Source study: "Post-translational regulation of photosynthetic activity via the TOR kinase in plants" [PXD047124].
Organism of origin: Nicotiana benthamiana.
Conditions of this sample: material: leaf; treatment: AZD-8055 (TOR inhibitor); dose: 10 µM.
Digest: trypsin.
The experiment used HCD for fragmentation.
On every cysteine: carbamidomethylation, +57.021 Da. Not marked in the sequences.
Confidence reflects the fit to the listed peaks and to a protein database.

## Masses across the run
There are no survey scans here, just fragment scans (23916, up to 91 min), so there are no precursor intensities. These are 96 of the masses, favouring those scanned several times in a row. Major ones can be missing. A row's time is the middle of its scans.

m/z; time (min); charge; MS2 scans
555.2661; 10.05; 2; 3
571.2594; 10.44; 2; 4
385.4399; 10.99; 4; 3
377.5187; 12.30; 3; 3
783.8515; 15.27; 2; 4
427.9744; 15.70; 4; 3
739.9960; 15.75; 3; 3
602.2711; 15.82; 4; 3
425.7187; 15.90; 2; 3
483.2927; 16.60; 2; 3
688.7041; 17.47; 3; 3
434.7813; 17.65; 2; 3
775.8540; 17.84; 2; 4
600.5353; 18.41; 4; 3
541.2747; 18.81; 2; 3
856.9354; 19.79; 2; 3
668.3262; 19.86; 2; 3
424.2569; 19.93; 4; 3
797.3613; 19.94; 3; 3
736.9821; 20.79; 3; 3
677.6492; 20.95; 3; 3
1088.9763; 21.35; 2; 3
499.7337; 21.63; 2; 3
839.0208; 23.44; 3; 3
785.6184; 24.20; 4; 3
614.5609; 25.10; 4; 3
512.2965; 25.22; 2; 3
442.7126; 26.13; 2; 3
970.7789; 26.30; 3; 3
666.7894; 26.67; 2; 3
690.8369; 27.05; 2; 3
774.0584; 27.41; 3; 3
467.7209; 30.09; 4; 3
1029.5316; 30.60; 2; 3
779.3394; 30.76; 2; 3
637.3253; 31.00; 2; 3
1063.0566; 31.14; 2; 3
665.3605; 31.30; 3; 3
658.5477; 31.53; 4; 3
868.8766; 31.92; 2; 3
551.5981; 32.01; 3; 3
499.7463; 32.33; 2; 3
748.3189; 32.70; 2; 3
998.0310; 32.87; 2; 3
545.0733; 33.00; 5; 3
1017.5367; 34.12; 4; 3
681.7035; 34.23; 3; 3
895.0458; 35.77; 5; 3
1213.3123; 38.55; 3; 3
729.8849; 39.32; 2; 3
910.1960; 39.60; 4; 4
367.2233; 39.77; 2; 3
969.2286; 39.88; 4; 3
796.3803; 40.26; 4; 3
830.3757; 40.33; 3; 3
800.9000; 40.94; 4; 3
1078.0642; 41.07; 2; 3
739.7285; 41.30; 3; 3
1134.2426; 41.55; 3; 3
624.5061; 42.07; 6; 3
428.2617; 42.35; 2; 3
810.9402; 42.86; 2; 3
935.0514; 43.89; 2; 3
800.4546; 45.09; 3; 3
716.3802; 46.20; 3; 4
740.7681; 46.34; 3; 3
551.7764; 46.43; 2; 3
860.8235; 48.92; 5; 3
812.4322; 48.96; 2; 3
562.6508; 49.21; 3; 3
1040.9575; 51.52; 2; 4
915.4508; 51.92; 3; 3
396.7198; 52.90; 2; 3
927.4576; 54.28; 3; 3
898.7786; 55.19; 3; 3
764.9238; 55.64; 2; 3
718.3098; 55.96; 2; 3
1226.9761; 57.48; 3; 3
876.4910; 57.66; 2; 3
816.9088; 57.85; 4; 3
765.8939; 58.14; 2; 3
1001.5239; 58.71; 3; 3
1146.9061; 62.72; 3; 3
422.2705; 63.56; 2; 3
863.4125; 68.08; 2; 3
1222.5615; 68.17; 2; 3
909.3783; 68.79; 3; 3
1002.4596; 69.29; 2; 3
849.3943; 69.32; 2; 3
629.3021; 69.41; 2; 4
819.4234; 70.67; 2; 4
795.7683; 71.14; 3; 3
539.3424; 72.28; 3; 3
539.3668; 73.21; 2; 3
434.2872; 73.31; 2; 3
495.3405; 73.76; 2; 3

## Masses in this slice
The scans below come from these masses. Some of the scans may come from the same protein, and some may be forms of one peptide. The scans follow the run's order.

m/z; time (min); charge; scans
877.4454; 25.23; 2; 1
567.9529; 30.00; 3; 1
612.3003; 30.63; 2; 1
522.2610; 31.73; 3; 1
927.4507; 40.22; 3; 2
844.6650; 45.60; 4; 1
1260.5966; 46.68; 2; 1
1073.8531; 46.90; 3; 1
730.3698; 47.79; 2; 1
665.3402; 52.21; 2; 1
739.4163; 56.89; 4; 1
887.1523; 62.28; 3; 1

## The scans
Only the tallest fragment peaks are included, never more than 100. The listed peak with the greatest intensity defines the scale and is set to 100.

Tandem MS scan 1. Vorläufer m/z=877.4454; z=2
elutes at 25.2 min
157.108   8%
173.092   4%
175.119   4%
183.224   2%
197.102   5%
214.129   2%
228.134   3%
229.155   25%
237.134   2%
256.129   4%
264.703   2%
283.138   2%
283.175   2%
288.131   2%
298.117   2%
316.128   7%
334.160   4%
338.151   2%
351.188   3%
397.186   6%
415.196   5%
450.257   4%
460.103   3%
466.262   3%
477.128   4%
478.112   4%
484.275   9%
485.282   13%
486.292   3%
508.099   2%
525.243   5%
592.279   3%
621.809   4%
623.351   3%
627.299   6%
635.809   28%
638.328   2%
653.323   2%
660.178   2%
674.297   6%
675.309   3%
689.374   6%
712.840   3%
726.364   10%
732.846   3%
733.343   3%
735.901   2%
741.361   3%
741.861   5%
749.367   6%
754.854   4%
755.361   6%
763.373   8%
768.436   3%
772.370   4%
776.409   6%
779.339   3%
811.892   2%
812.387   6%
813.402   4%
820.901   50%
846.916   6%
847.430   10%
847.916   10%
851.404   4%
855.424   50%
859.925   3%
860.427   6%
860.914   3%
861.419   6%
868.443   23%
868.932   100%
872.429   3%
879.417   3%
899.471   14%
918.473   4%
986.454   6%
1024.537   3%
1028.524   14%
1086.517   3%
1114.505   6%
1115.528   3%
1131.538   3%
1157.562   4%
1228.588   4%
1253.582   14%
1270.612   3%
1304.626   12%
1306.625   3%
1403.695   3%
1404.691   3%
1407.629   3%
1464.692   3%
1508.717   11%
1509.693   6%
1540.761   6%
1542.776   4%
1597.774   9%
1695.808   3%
Annotation: 229.155 [y2 +PL], 484.275 [y5 +PGT], 768.436 [y7 +QR], 899.471 [y8 +M], 1028.524 [y9 +E], 1157.562 [y10 +E], 1304.626 [y11 +F], 1403.695 [y12 +V], 1540.761 [y13 +H], 1597.774 [y14 +G], 214.129 [b2 +RG], 351.188 [b3 +H], 450.257 [b4 +V], 726.364 [b6 +FE], 986.454 [b8 +EM], 1114.505 [b9 +Q], 1270.612 [b10 +R], 635.809 [b10^2], 712.840 [b12^2 +PG], 763.373 [b13^2 +T], 811.892 [b14^2 +P], 466.262 [y5-H2O], 623.351 [y6-NH3], 197.102 [b2-NH3], 334.160 [b3-NH3], 1253.582 [b10-NH3], 627.299 [b10-NH3^2], 1508.717 [b13-NH3], 754.854 [b13-NH3^2], 1086.517 [a9], 868.443 [p-H2O^2], 868.932 [p-NH3^2], 237.134 [int. HV], 256.129 [int. PGT], 755.361 [b13-NH3^2 isotope], 1404.691 [y12 isotope]
What it could be:
1. RGHVFEEMQRPGTPL | 0.99

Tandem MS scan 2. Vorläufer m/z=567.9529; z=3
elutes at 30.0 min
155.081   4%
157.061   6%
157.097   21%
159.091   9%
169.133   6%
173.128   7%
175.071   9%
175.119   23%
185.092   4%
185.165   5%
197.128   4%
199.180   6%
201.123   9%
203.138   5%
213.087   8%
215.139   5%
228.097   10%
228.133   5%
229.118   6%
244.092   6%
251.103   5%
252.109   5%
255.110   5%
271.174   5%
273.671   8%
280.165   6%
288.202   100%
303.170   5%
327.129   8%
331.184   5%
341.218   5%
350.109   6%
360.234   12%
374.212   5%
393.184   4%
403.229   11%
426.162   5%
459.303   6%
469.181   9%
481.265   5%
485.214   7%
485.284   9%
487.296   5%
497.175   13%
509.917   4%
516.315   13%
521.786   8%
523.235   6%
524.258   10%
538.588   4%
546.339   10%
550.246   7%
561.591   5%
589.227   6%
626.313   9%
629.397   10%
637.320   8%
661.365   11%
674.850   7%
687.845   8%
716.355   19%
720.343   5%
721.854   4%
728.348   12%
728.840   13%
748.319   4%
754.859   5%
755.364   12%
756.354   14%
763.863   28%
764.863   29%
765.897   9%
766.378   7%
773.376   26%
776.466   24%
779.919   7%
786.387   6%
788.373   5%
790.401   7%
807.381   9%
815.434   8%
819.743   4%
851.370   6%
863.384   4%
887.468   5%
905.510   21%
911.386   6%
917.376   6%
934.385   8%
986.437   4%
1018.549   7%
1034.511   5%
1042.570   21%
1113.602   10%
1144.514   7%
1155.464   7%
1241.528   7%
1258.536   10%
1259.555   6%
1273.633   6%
Annotation: 175.119 [y1 +R], 288.202 [y2 +L], 403.229 [y3 +D], 516.315 [y4 +I], 629.397 [y5 +I], 776.466 [y6 +F], 905.510 [y7 +E], 1042.570 [y8 +H], 521.786 [y8^2], 1113.602 [y9 +A], 1273.633 [y10 +C], 637.320 [y10^2], 687.845 [y11^2 +T], 716.355 [y12^2 +G], 773.376 [y13^2 +N], 157.097 [b2 +GV], 271.174 [y2-NH3], 764.863 [y13-NH3^2], 755.364 [b14-H2O^2], 485.214 [int. AHEF]
What it could be:
1. GVNGTCAHEFIIDLR | 0.99

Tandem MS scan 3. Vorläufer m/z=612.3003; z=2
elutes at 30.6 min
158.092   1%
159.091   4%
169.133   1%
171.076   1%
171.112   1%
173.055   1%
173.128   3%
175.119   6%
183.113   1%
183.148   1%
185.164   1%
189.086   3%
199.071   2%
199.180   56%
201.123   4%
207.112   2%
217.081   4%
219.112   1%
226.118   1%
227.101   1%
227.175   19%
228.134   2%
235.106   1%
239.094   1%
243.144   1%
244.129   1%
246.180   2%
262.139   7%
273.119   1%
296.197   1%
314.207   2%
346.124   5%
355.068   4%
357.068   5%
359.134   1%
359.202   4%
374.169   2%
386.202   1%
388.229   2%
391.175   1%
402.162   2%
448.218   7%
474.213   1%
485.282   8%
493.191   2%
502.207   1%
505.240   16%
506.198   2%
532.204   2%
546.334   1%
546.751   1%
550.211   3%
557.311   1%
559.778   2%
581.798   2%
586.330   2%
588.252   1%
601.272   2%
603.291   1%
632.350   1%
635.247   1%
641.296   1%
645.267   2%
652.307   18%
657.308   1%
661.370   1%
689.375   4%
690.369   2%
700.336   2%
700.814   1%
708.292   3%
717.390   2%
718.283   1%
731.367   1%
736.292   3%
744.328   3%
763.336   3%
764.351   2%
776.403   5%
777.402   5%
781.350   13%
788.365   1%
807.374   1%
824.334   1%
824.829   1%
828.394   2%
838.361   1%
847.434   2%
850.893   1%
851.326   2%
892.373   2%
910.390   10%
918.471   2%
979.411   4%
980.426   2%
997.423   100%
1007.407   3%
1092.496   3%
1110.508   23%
Annotation: 262.139 [y2 +DK], 448.218 [y3 +W], 505.240 [y4 +G], 652.307 [y5 +F], 781.350 [y6 +E], 391.175 [y6^2], 910.390 [y7 +E], 997.423 [y8 +S], 1110.508 [y9 +L], 227.175 [b2 +IL], 314.207 [b3 +S], 244.129 [y2-H2O], 763.336 [y6-H2O], 979.411 [y8-H2O], 1092.496 [y9-H2O], 546.751 [y9-H2O^2], 296.197 [b3-H2O], 199.180 [a2], 603.291 [p-H2O^2], 173.128 [int. LS-CO], 183.113 [int. LS-H2O], 189.086 [int. SE-CO], 199.071 [int. SE-H2O], 201.123 [int. LS], 217.081 [int. SE], 346.124 [int. SEE], 359.134 [int. GWD], 493.191 [int. SEEF], 159.091 [imm. W]
What it could be:
1. ILSEEFGWDK | 0.99

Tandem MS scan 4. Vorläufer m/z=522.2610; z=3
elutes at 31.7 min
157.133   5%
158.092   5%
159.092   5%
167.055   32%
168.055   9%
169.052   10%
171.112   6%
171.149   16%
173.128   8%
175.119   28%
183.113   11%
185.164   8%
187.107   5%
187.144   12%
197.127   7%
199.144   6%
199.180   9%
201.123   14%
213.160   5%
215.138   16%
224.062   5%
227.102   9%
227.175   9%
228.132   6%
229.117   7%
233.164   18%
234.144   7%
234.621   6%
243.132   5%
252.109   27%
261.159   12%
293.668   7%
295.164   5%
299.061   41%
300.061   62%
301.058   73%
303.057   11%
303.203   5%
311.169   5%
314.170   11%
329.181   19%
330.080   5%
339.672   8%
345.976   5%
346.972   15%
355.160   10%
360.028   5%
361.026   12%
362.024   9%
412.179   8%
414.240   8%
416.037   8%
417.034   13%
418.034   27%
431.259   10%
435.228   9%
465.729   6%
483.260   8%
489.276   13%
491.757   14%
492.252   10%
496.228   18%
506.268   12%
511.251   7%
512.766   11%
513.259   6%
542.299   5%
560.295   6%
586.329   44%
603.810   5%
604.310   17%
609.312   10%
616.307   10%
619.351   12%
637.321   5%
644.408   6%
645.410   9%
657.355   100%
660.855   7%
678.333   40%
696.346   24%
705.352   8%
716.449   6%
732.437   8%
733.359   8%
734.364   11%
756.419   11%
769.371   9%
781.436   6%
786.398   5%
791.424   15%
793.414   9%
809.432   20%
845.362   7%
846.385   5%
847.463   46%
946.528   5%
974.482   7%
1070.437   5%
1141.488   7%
Annotation: none made
What it could be: no peptide assigned

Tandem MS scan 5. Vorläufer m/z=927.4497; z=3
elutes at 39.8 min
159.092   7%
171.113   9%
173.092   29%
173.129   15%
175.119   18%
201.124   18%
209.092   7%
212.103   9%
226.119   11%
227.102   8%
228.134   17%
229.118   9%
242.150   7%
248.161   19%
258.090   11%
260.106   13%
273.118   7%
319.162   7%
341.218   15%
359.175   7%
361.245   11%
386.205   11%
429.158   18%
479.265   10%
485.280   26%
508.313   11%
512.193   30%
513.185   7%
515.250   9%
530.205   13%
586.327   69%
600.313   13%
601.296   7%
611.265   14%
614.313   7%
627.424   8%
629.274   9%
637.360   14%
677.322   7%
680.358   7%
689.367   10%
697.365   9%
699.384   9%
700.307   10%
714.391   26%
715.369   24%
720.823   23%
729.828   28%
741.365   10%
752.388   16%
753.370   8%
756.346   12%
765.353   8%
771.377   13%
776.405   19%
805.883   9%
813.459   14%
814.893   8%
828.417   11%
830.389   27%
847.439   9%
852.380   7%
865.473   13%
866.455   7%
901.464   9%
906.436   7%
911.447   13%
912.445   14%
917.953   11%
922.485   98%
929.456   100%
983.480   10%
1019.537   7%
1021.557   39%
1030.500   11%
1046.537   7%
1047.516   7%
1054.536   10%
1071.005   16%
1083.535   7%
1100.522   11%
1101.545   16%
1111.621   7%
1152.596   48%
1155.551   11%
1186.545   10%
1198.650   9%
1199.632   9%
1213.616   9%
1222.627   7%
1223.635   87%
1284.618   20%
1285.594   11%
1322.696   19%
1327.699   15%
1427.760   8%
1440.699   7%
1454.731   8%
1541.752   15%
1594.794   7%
Annotation: 248.161 [y2 +TK], 361.245 [y3 +I], 508.313 [y4 +F], 637.360 [y5 +Q[Deamidated]], 752.388 [y6 +D], 865.473 [y7 +L], 922.485 [y8 +G], 1021.557 [y9 +V], 1152.596 [y10 +M], 1223.635 [y11 +A], 1322.696 [y12 +V], 1594.794 [y15 +GNT], 386.205 [b3 +KQE], 586.327 [b5 +TV], 715.369 [b6 +E], 830.389 [b7 +D], 929.456 [b8 +V], 1186.545 [b10 +PC], 729.828 [b13^2 +GNT], 814.893 [b15^2 +VA], 917.953 [y17-NH3^2], 911.447 [b8-H2O], 912.445 [b8-NH3], 720.823 [b13-H2O^2], 805.883 [b15-H2O^2], 901.464 [a8], 171.113 [int. VA], 173.129 [int. TV-CO], 201.124 [int. TV], 229.118 [int. VE], 258.090 [int. PC], 273.118 [int. GNT], 359.175 [int. AMVG], 429.158 [int. PCGN], 530.205 [int. PCGNT], 629.274 [int. PCGNTV]
What it could be:
1. KQETVEDVPCGNTVAMVGLDQ[Deamidated]FITK | 0.99

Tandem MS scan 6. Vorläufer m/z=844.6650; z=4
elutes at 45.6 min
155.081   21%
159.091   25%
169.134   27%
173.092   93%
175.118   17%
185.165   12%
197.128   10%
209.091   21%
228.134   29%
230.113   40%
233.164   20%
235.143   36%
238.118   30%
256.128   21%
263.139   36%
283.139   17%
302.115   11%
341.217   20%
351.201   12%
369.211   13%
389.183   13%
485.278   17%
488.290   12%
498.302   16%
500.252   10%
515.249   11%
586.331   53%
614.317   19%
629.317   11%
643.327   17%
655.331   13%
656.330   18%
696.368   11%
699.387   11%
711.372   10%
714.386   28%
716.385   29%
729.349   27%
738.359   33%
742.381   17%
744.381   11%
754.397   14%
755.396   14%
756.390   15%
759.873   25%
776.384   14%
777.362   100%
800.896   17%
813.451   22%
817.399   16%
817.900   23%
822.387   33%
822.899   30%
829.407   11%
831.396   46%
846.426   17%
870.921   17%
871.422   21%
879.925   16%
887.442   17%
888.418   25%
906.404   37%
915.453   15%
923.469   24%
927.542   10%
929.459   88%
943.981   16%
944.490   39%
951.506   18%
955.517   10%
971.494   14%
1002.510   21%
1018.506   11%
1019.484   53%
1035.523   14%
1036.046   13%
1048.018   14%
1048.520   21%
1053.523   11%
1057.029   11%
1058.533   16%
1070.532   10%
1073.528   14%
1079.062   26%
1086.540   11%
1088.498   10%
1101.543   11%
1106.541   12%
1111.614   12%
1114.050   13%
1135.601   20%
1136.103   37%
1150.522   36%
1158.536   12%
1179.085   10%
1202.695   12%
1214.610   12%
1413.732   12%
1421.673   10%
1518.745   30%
Annotation: 777.362 [y7], 389.183 [y7^2], 906.404 [y8 +E], 1019.484 [y9 +I], 1150.522 [y10 +M], 1421.673 [y13 +GTL], 1518.745 [y14 +P], 759.873 [y14^2], 498.302 [b4], 1002.510 [b8], 629.317 [b11^2 +GPT], 738.359 [b13^2 +MS], 831.396 [b14^2 +W], 879.925 [b15^2 +P], 929.459 [b16^2 +V], 1057.029 [b19^2 +PGT], 1179.085 [b21^2 +LM], 173.092 [y3-H2O^2], 800.896 [y15-NH3^2], 1101.543 [y20-H2O^2], 729.349 [b13-H2O^2], 822.387 [b14-H2O^2], 822.899 [b14-NH3^2], 870.921 [b15-H2O^2], 871.422 [b15-NH3^2], 1048.018 [b19-H2O^2], 1048.520 [b19-NH3^2], 155.081 [int. GP], 169.134 [int. PV-CO], 197.128 [int. PV], 238.118 [int. GPT-H2O], 256.128 [int. GPT], 351.201 [int. PVPG], 369.211 [int. PGTL], 500.252 [int. PGTLM], 159.091 [imm. W]
What it could be:
1. RLIDYGFHGPTMSWPVPGTLMIEPTESESK | 0.90

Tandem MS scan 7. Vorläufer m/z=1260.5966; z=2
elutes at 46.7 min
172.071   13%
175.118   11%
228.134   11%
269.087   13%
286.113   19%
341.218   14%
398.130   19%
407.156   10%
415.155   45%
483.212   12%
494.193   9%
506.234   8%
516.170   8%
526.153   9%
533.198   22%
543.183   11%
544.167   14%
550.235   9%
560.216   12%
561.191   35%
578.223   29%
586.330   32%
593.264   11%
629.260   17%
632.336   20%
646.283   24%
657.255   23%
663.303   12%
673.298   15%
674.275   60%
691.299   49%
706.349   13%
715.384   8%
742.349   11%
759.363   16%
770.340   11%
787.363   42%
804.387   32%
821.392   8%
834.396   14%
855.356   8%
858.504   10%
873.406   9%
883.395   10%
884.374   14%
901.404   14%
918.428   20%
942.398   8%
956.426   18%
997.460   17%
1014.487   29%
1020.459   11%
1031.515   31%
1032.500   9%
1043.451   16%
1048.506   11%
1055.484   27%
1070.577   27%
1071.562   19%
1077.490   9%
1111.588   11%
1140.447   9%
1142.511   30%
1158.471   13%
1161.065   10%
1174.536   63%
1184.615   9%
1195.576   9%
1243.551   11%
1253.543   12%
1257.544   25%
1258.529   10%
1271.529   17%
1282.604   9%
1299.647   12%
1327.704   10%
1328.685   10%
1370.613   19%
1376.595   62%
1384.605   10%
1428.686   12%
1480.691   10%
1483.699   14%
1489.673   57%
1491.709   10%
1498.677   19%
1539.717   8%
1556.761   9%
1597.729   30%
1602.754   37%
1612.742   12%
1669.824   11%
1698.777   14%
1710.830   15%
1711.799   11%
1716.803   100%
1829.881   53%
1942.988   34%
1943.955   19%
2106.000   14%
Annotation: 883.395 [y8], 1020.459 [y9 +H], 1077.490 [y10 +G], 1174.536 [y11 +P], 1376.595 [y13 +DS], 1489.673 [y14 +I], 1602.754 [y15 +L], 1716.803 [y16 +N], 1829.881 [y17 +I], 1942.988 [y18 +L], 172.071 [b2 +NG], 286.113 [b3 +N], 415.155 [b4 +E], 578.223 [b5 +Y], 691.299 [b6 +L], 804.387 [b7 +I], 918.428 [b8 +N], 1031.515 [b9 +L], 1243.551 [y12-H2O], 1698.777 [y16-H2O], 269.087 [b3-NH3], 398.130 [b4-NH3], 560.216 [b5-H2O], 561.191 [b5-NH3], 673.298 [b6-H2O], 674.275 [b6-NH3], 787.363 [b7-NH3], 901.404 [b8-NH3], 1014.487 [b9-NH3], 1483.699 [b14-NH3], 1142.511 [b21-H2O^2], 663.303 [a6], 228.134 [int. IN], 341.218 [int. LIN], 407.156 [int. NEY], 506.234 [int. PGHVD]
What it could be:
1. NGNEYLINLIDSPGHVDFSSEVT | 0.99

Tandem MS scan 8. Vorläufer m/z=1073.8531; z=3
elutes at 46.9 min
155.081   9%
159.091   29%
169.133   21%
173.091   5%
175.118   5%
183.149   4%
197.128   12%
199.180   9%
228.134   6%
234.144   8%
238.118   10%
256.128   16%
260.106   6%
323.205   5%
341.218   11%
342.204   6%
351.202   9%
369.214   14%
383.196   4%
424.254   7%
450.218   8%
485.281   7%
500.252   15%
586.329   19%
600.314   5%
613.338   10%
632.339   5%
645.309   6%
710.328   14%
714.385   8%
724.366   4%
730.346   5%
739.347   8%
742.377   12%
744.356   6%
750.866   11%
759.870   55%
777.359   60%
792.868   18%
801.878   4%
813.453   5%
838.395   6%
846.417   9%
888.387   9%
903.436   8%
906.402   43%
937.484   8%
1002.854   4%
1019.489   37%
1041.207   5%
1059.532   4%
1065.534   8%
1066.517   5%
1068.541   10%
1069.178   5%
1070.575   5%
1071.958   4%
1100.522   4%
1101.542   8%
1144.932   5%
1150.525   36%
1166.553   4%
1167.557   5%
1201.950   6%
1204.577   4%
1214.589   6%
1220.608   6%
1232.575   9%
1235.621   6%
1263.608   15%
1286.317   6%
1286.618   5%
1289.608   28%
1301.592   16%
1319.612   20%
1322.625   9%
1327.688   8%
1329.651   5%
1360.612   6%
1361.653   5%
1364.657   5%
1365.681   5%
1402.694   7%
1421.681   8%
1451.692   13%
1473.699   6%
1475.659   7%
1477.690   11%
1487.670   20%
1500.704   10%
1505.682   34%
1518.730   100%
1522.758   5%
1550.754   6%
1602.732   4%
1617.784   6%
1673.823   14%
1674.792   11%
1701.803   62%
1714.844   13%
Against scan 6, this peptide measures about 156.09 Da lighter. The peaks in common include that scan's y7, y8, y9, y10, y13, y14 and y14^2. Moved by the same mass, divided by the ion's charge: that scan's b4 to 342.204 (b3 here), b8 to 846.417 (b7 here), b15^2 to 801.878 (b14^2 here).
Annotation: 234.144 [y2 +SK], 450.218 [y4 +SE], 777.359 [y7 +PTE], 906.402 [y8 +E], 1019.489 [y9 +I], 1150.525 [y10 +M], 1263.608 [y11 +L], 1364.657 [y12 +T], 1421.681 [y13 +G], 1518.730 [y14 +P], 759.870 [y14^2], 1617.784 [y15 +V], 1714.844 [y16 +P], 342.204 [b3 +LID], 846.417 [b7], 903.436 [b8 +G], 1101.542 [b10 +PT], 1232.575 [b11 +M], 1319.612 [b12 +S], 1505.682 [b13 +W], 1602.732 [b14 +P], 801.878 [b14^2], 1701.803 [b15 +V], 173.091 [y3-H2O^2], 888.387 [y8-H2O], 1500.704 [y14-H2O], 750.866 [y14-H2O^2], 1301.592 [b12-H2O], 1487.670 [b13-H2O], 792.868 [b14-H2O^2], 199.180 [a2], 1204.577 [a11], 1477.690 [a13], 155.081 [int. GP], 169.133 [int. PV-CO], 197.128 [int. PV], 238.118 [int. GPT-H2O], 256.128 [int. GPT], 351.202 [int. PVPG], 369.214 [int. PGTL], 500.252 [int. PGTLM], 613.338 [int. PGTLMI], 159.091 [imm. W]
What it could be:
1. LIDYGFHGPTMSWPVPGTLMIEPTESESK | 0.99

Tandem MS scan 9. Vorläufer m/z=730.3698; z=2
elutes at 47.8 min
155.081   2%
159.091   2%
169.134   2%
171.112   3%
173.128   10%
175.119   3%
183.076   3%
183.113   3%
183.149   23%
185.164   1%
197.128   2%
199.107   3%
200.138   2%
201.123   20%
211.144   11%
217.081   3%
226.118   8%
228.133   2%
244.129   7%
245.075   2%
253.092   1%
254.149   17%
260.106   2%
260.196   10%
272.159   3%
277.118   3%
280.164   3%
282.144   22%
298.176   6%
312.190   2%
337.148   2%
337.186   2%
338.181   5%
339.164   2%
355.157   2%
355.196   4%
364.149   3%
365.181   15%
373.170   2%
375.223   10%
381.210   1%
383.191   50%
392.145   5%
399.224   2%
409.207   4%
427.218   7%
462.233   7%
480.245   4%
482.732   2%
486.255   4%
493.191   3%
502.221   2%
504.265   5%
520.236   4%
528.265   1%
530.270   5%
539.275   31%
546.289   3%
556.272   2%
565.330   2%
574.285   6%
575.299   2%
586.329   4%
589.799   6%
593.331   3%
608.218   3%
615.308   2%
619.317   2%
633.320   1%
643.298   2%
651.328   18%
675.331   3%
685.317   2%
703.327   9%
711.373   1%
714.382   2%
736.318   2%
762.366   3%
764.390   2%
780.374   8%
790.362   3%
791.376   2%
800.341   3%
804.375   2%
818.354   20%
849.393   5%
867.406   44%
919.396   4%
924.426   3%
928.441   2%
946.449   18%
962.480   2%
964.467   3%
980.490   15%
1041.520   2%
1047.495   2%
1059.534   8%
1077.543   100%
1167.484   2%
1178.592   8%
Annotation: 260.196 [y2 +KL], 375.223 [y3 +D], 504.265 [y4 +E], 651.328 [y5 +F], 780.374 [y6 +E], 867.406 [y7 +S], 980.490 [y8 +L], 1077.543 [y9 +P], 539.275 [y9^2], 1178.592 [y10 +T], 589.799 [y10^2], 183.076 [b2 +[Gln->pyro-Glu]-QA], 282.144 [b3 +V], 383.191 [b4 +T], 480.245 [b5 +P], 593.331 [b6 +L], 486.255 [y4-H2O], 633.320 [y5-H2O], 762.366 [y6-H2O], 849.393 [y7-H2O], 962.480 [y8-H2O], 1059.534 [y9-H2O], 530.270 [y9-H2O^2], 365.181 [b4-H2O], 462.233 [b5-H2O], 155.081 [a2], 254.149 [a3], 355.196 [a4], 565.330 [a6], 171.112 [int. AV], 173.128 [int. VT-CO], 183.113 [int. VT-H2O], 183.149 [int. PL-CO], 199.107 [int. TP], 201.123 [int. VT], 211.144 [int. PL], 217.081 [int. SE], 244.129 [int. DK], 245.075 [int. ED], 272.159 [int. AVT], 277.118 [int. EF], 280.164 [int. VTP-H2O], 298.176 [int. VTP], 312.190 [int. TPL], 355.157 [int. EDK-H2O], 364.149 [int. SEF], 373.170 [int. EDK], 392.145 [int. FED], 399.224 [int. TPLS], 427.218 [int. PLSE], 493.191 [int. SEFE], 520.236 [int. FEDK], 574.285 [int. PLSEF], 703.327 [int. PLSEFE]
What it could be:
1. [Gln->pyro-Glu]-QAVTPLSEFEDKL | 0.99

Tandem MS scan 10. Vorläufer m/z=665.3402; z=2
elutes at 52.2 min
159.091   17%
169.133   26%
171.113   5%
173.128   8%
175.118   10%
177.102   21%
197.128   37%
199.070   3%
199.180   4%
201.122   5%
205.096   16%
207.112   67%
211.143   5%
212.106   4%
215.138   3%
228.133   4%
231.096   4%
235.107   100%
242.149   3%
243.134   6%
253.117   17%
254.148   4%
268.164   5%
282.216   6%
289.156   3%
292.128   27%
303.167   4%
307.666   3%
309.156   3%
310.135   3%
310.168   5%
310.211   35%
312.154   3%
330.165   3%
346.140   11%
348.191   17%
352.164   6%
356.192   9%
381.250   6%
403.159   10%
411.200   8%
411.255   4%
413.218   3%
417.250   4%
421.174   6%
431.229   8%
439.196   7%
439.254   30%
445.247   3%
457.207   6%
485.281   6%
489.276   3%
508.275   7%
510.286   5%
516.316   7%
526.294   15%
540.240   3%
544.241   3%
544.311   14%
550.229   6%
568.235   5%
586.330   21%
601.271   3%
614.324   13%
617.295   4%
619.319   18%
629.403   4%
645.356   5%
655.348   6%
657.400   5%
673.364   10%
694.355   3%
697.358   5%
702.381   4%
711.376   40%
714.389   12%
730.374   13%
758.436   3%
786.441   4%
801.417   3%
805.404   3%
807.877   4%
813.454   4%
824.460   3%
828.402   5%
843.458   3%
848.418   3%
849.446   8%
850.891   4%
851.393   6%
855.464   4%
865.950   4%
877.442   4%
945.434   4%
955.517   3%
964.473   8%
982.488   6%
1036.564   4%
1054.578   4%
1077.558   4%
Annotation: 253.117 [y2 +FS], 310.135 [y3 +G], 457.207 [y4 +F], 544.241 [y5 +S], 982.488 [y9], 235.107 [b2 +AY], 348.191 [b3 +L], 445.247 [b4 +P], 544.311 [b5 +V], 657.400 [b6 +I], 786.441 [b7 +E], 1077.558 [b10 +SFG], 292.128 [y3-H2O], 439.196 [y4-H2O], 964.473 [y9-H2O], 526.294 [b5-H2O], 855.464 [b8-H2O], 207.112 [a2], 417.250 [a4], 516.316 [a5], 629.403 [a6], 310.211 [int. LPV], 312.154 [int. IES-H2O], 330.165 [int. IES], 352.164 [int. FGF], 421.174 [int. ESFG], 439.254 [int. PVIE]
What it could be:
1. AYLPVIESFGFS | 0.99

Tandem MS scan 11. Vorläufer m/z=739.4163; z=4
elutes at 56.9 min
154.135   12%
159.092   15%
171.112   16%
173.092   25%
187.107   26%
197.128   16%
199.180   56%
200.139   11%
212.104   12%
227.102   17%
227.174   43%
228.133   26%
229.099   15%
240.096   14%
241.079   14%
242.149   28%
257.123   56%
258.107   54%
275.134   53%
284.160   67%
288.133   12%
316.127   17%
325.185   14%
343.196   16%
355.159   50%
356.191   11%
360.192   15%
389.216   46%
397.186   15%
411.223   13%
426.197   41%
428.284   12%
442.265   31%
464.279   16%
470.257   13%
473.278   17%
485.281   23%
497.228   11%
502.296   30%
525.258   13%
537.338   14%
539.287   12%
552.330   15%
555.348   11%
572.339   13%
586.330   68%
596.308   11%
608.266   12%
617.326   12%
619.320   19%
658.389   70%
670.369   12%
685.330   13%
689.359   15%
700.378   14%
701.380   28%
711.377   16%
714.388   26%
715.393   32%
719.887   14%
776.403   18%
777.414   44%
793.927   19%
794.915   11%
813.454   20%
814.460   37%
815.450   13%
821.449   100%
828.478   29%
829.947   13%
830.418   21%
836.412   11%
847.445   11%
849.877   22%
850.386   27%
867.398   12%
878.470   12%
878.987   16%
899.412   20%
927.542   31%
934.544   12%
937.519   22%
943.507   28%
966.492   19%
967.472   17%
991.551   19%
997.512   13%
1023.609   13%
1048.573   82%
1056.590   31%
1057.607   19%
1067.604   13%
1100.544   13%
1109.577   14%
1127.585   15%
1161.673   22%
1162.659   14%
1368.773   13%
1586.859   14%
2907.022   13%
Annotation: 389.216 [y3 +NQK], 502.296 [y4 +L], 658.389 [y6 +GV], 821.449 [y7 +Y], 411.223 [y7^2], 934.544 [y8 +I], 991.551 [y9 +G], 1048.573 [y10 +G], 1161.673 [y11 +L], 1586.859 [y15], 793.927 [y15^2], 227.174 [b2 +LL], 552.330 [b5 +EPV], 715.393 [b6 +Y], 828.478 [b7 +L], 927.542 [b8 +V], 1056.590 [b9 +E], 1368.773 [b12 +IQA], 485.281 [y4-NH3], 199.180 [a2], 228.133 [int. LGG], 242.149 [int. ALG], 355.159 [int. PEQ], 356.191 [int. LNQ], 360.192 [int. PVY], 426.197 [int. QAPE], 470.257 [int. VEIQ], 572.339 [int. PVYLV], 701.380 [int. PVYLVE]
What it could be:
1. LLEPVYLVEIQAPEQALGGIYGVLNQK | 0.90

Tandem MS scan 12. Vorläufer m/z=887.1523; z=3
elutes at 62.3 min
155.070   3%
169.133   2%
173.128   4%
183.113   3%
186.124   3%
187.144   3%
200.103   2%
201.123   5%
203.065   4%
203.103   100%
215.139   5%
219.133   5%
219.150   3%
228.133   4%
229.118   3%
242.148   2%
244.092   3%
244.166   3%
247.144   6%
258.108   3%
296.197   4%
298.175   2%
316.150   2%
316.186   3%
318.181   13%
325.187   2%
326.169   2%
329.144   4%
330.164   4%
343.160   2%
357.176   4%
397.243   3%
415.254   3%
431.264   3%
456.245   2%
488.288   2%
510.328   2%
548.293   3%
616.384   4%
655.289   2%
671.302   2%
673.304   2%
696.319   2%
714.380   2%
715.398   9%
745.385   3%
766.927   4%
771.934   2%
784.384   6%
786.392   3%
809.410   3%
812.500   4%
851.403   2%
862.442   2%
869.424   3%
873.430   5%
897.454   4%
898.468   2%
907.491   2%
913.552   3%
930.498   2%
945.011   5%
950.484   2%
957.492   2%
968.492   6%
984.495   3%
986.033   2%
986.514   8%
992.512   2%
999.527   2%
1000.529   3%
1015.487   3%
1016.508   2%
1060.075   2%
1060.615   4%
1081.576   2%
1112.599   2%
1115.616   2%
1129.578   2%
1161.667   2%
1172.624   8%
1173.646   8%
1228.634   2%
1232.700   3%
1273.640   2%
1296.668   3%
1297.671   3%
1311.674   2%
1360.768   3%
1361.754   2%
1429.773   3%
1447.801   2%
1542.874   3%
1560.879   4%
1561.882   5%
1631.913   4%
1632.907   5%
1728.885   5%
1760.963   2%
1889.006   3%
Annotation: 203.103 [y2 +PS], 316.186 [y3 +I], 247.144 [b2 +VF], 318.181 [b3 +A], 431.264 [b4 +L], 488.288 [b5 +G], 616.384 [b6 +K], 812.500 [b8 +PV], 913.552 [b9 +T], 1060.615 [b10 +F], 1161.667 [b11 +T], 1232.700 [b12 +A], 1360.768 [b13 +Q], 1447.801 [b14 +S], 1560.879 [b15 +I], 1631.913 [b16 +A], 1889.006 [b18 +QE], 945.011 [b18^2], 1172.624 [b22^2], 298.175 [y3-H2O], 1728.885 [y16-H2O], 1429.773 [b14-H2O], 715.398 [b14-H2O^2], 1542.874 [b15-H2O], 771.934 [b15-H2O^2], 986.033 [b19-NH3^2], 219.150 [a2], 173.128 [int. VT-CO], 183.113 [int. VT-H2O], 186.124 [int. GK], 200.103 [int. AQ], 201.123 [int. VT], 228.133 [int. NL], 229.118 [int. EV], 242.148 [int. ALG], 244.092 [int. EN], 258.108 [int. QE], 329.144 [int. AQE], 343.160 [int. VEN], 357.176 [int. QEV], 456.245 [int. VENL], 1561.882 [b15 isotope], 1632.907 [b16 isotope]
What it could be:
1. VFALGKPVTFTAQSIAQEVENLIPS | 0.99

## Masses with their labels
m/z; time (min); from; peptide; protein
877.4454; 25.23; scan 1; RGHVFEEMQRPGTPL; Elongation factor 2 (A0A1U7YHJ7)
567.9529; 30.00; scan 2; GVNGTCAHEFIIDLR; Glycine cleavage system P protein (A0A1S3Z4R3)
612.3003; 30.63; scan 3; ILSEEFGWDK; Elongation factor 2 (A0A1U7YHJ7)
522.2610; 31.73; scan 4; unknown; -
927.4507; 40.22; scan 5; KQETVEDVPCGNTVAMVGLDQ[Deamidated]FITK; Elongation factor 2 (A0A1U7YHJ7)
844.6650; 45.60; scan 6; RLIDYGFHGPTMSWPVPGTLMIEPTESESK; Glycine cleavage system P protein (A0A1S3Z4R3)
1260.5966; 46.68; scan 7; NGNEYLINLIDSPGHVDFSSEVT; Elongation factor 2 (A0A1U7YHJ7)
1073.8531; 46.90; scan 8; LIDYGFHGPTMSWPVPGTLMIEPTESESK; Glycine cleavage system P protein (A0A1S3Z4R3)
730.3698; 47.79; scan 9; [Gln->pyro-Glu]-QAVTPLSEFEDKL; Elongation factor 2 (A0A1U7YHJ7)
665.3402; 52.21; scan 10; AYLPVIESFGFS; Elongation factor 2 (A0A1U7YHJ7)
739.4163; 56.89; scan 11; LLEPVYLVEIQAPEQALGGIYGVLNQK; Elongation factor 2 (A0A1U7YHJ7)
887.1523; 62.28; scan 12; VFALGKPVTFTAQSIAQEVENLIPS; Glycine cleavage system P protein (A0A1S3Z4R3)

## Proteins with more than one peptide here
- Scans 1, 3, 5, 7, 9, 10 and 11: 7 peptides of Elongation factor 2 (LOC104247157, A0A1U7YHJ7, Nicotiana sylvestris). These scans cover residues 94-116, 439-463, 619-628, 725-766, 771-782 and 838-850 of its 850 residues.
- Scans 2, 6, 8 and 12: 4 peptides of Glycine cleavage system P protein (LOC107783010, A0A1S3Z4R3, Nicotiana tabacum). These scans cover residues 514-538, 884-898 and 914-943 of its 1046 residues.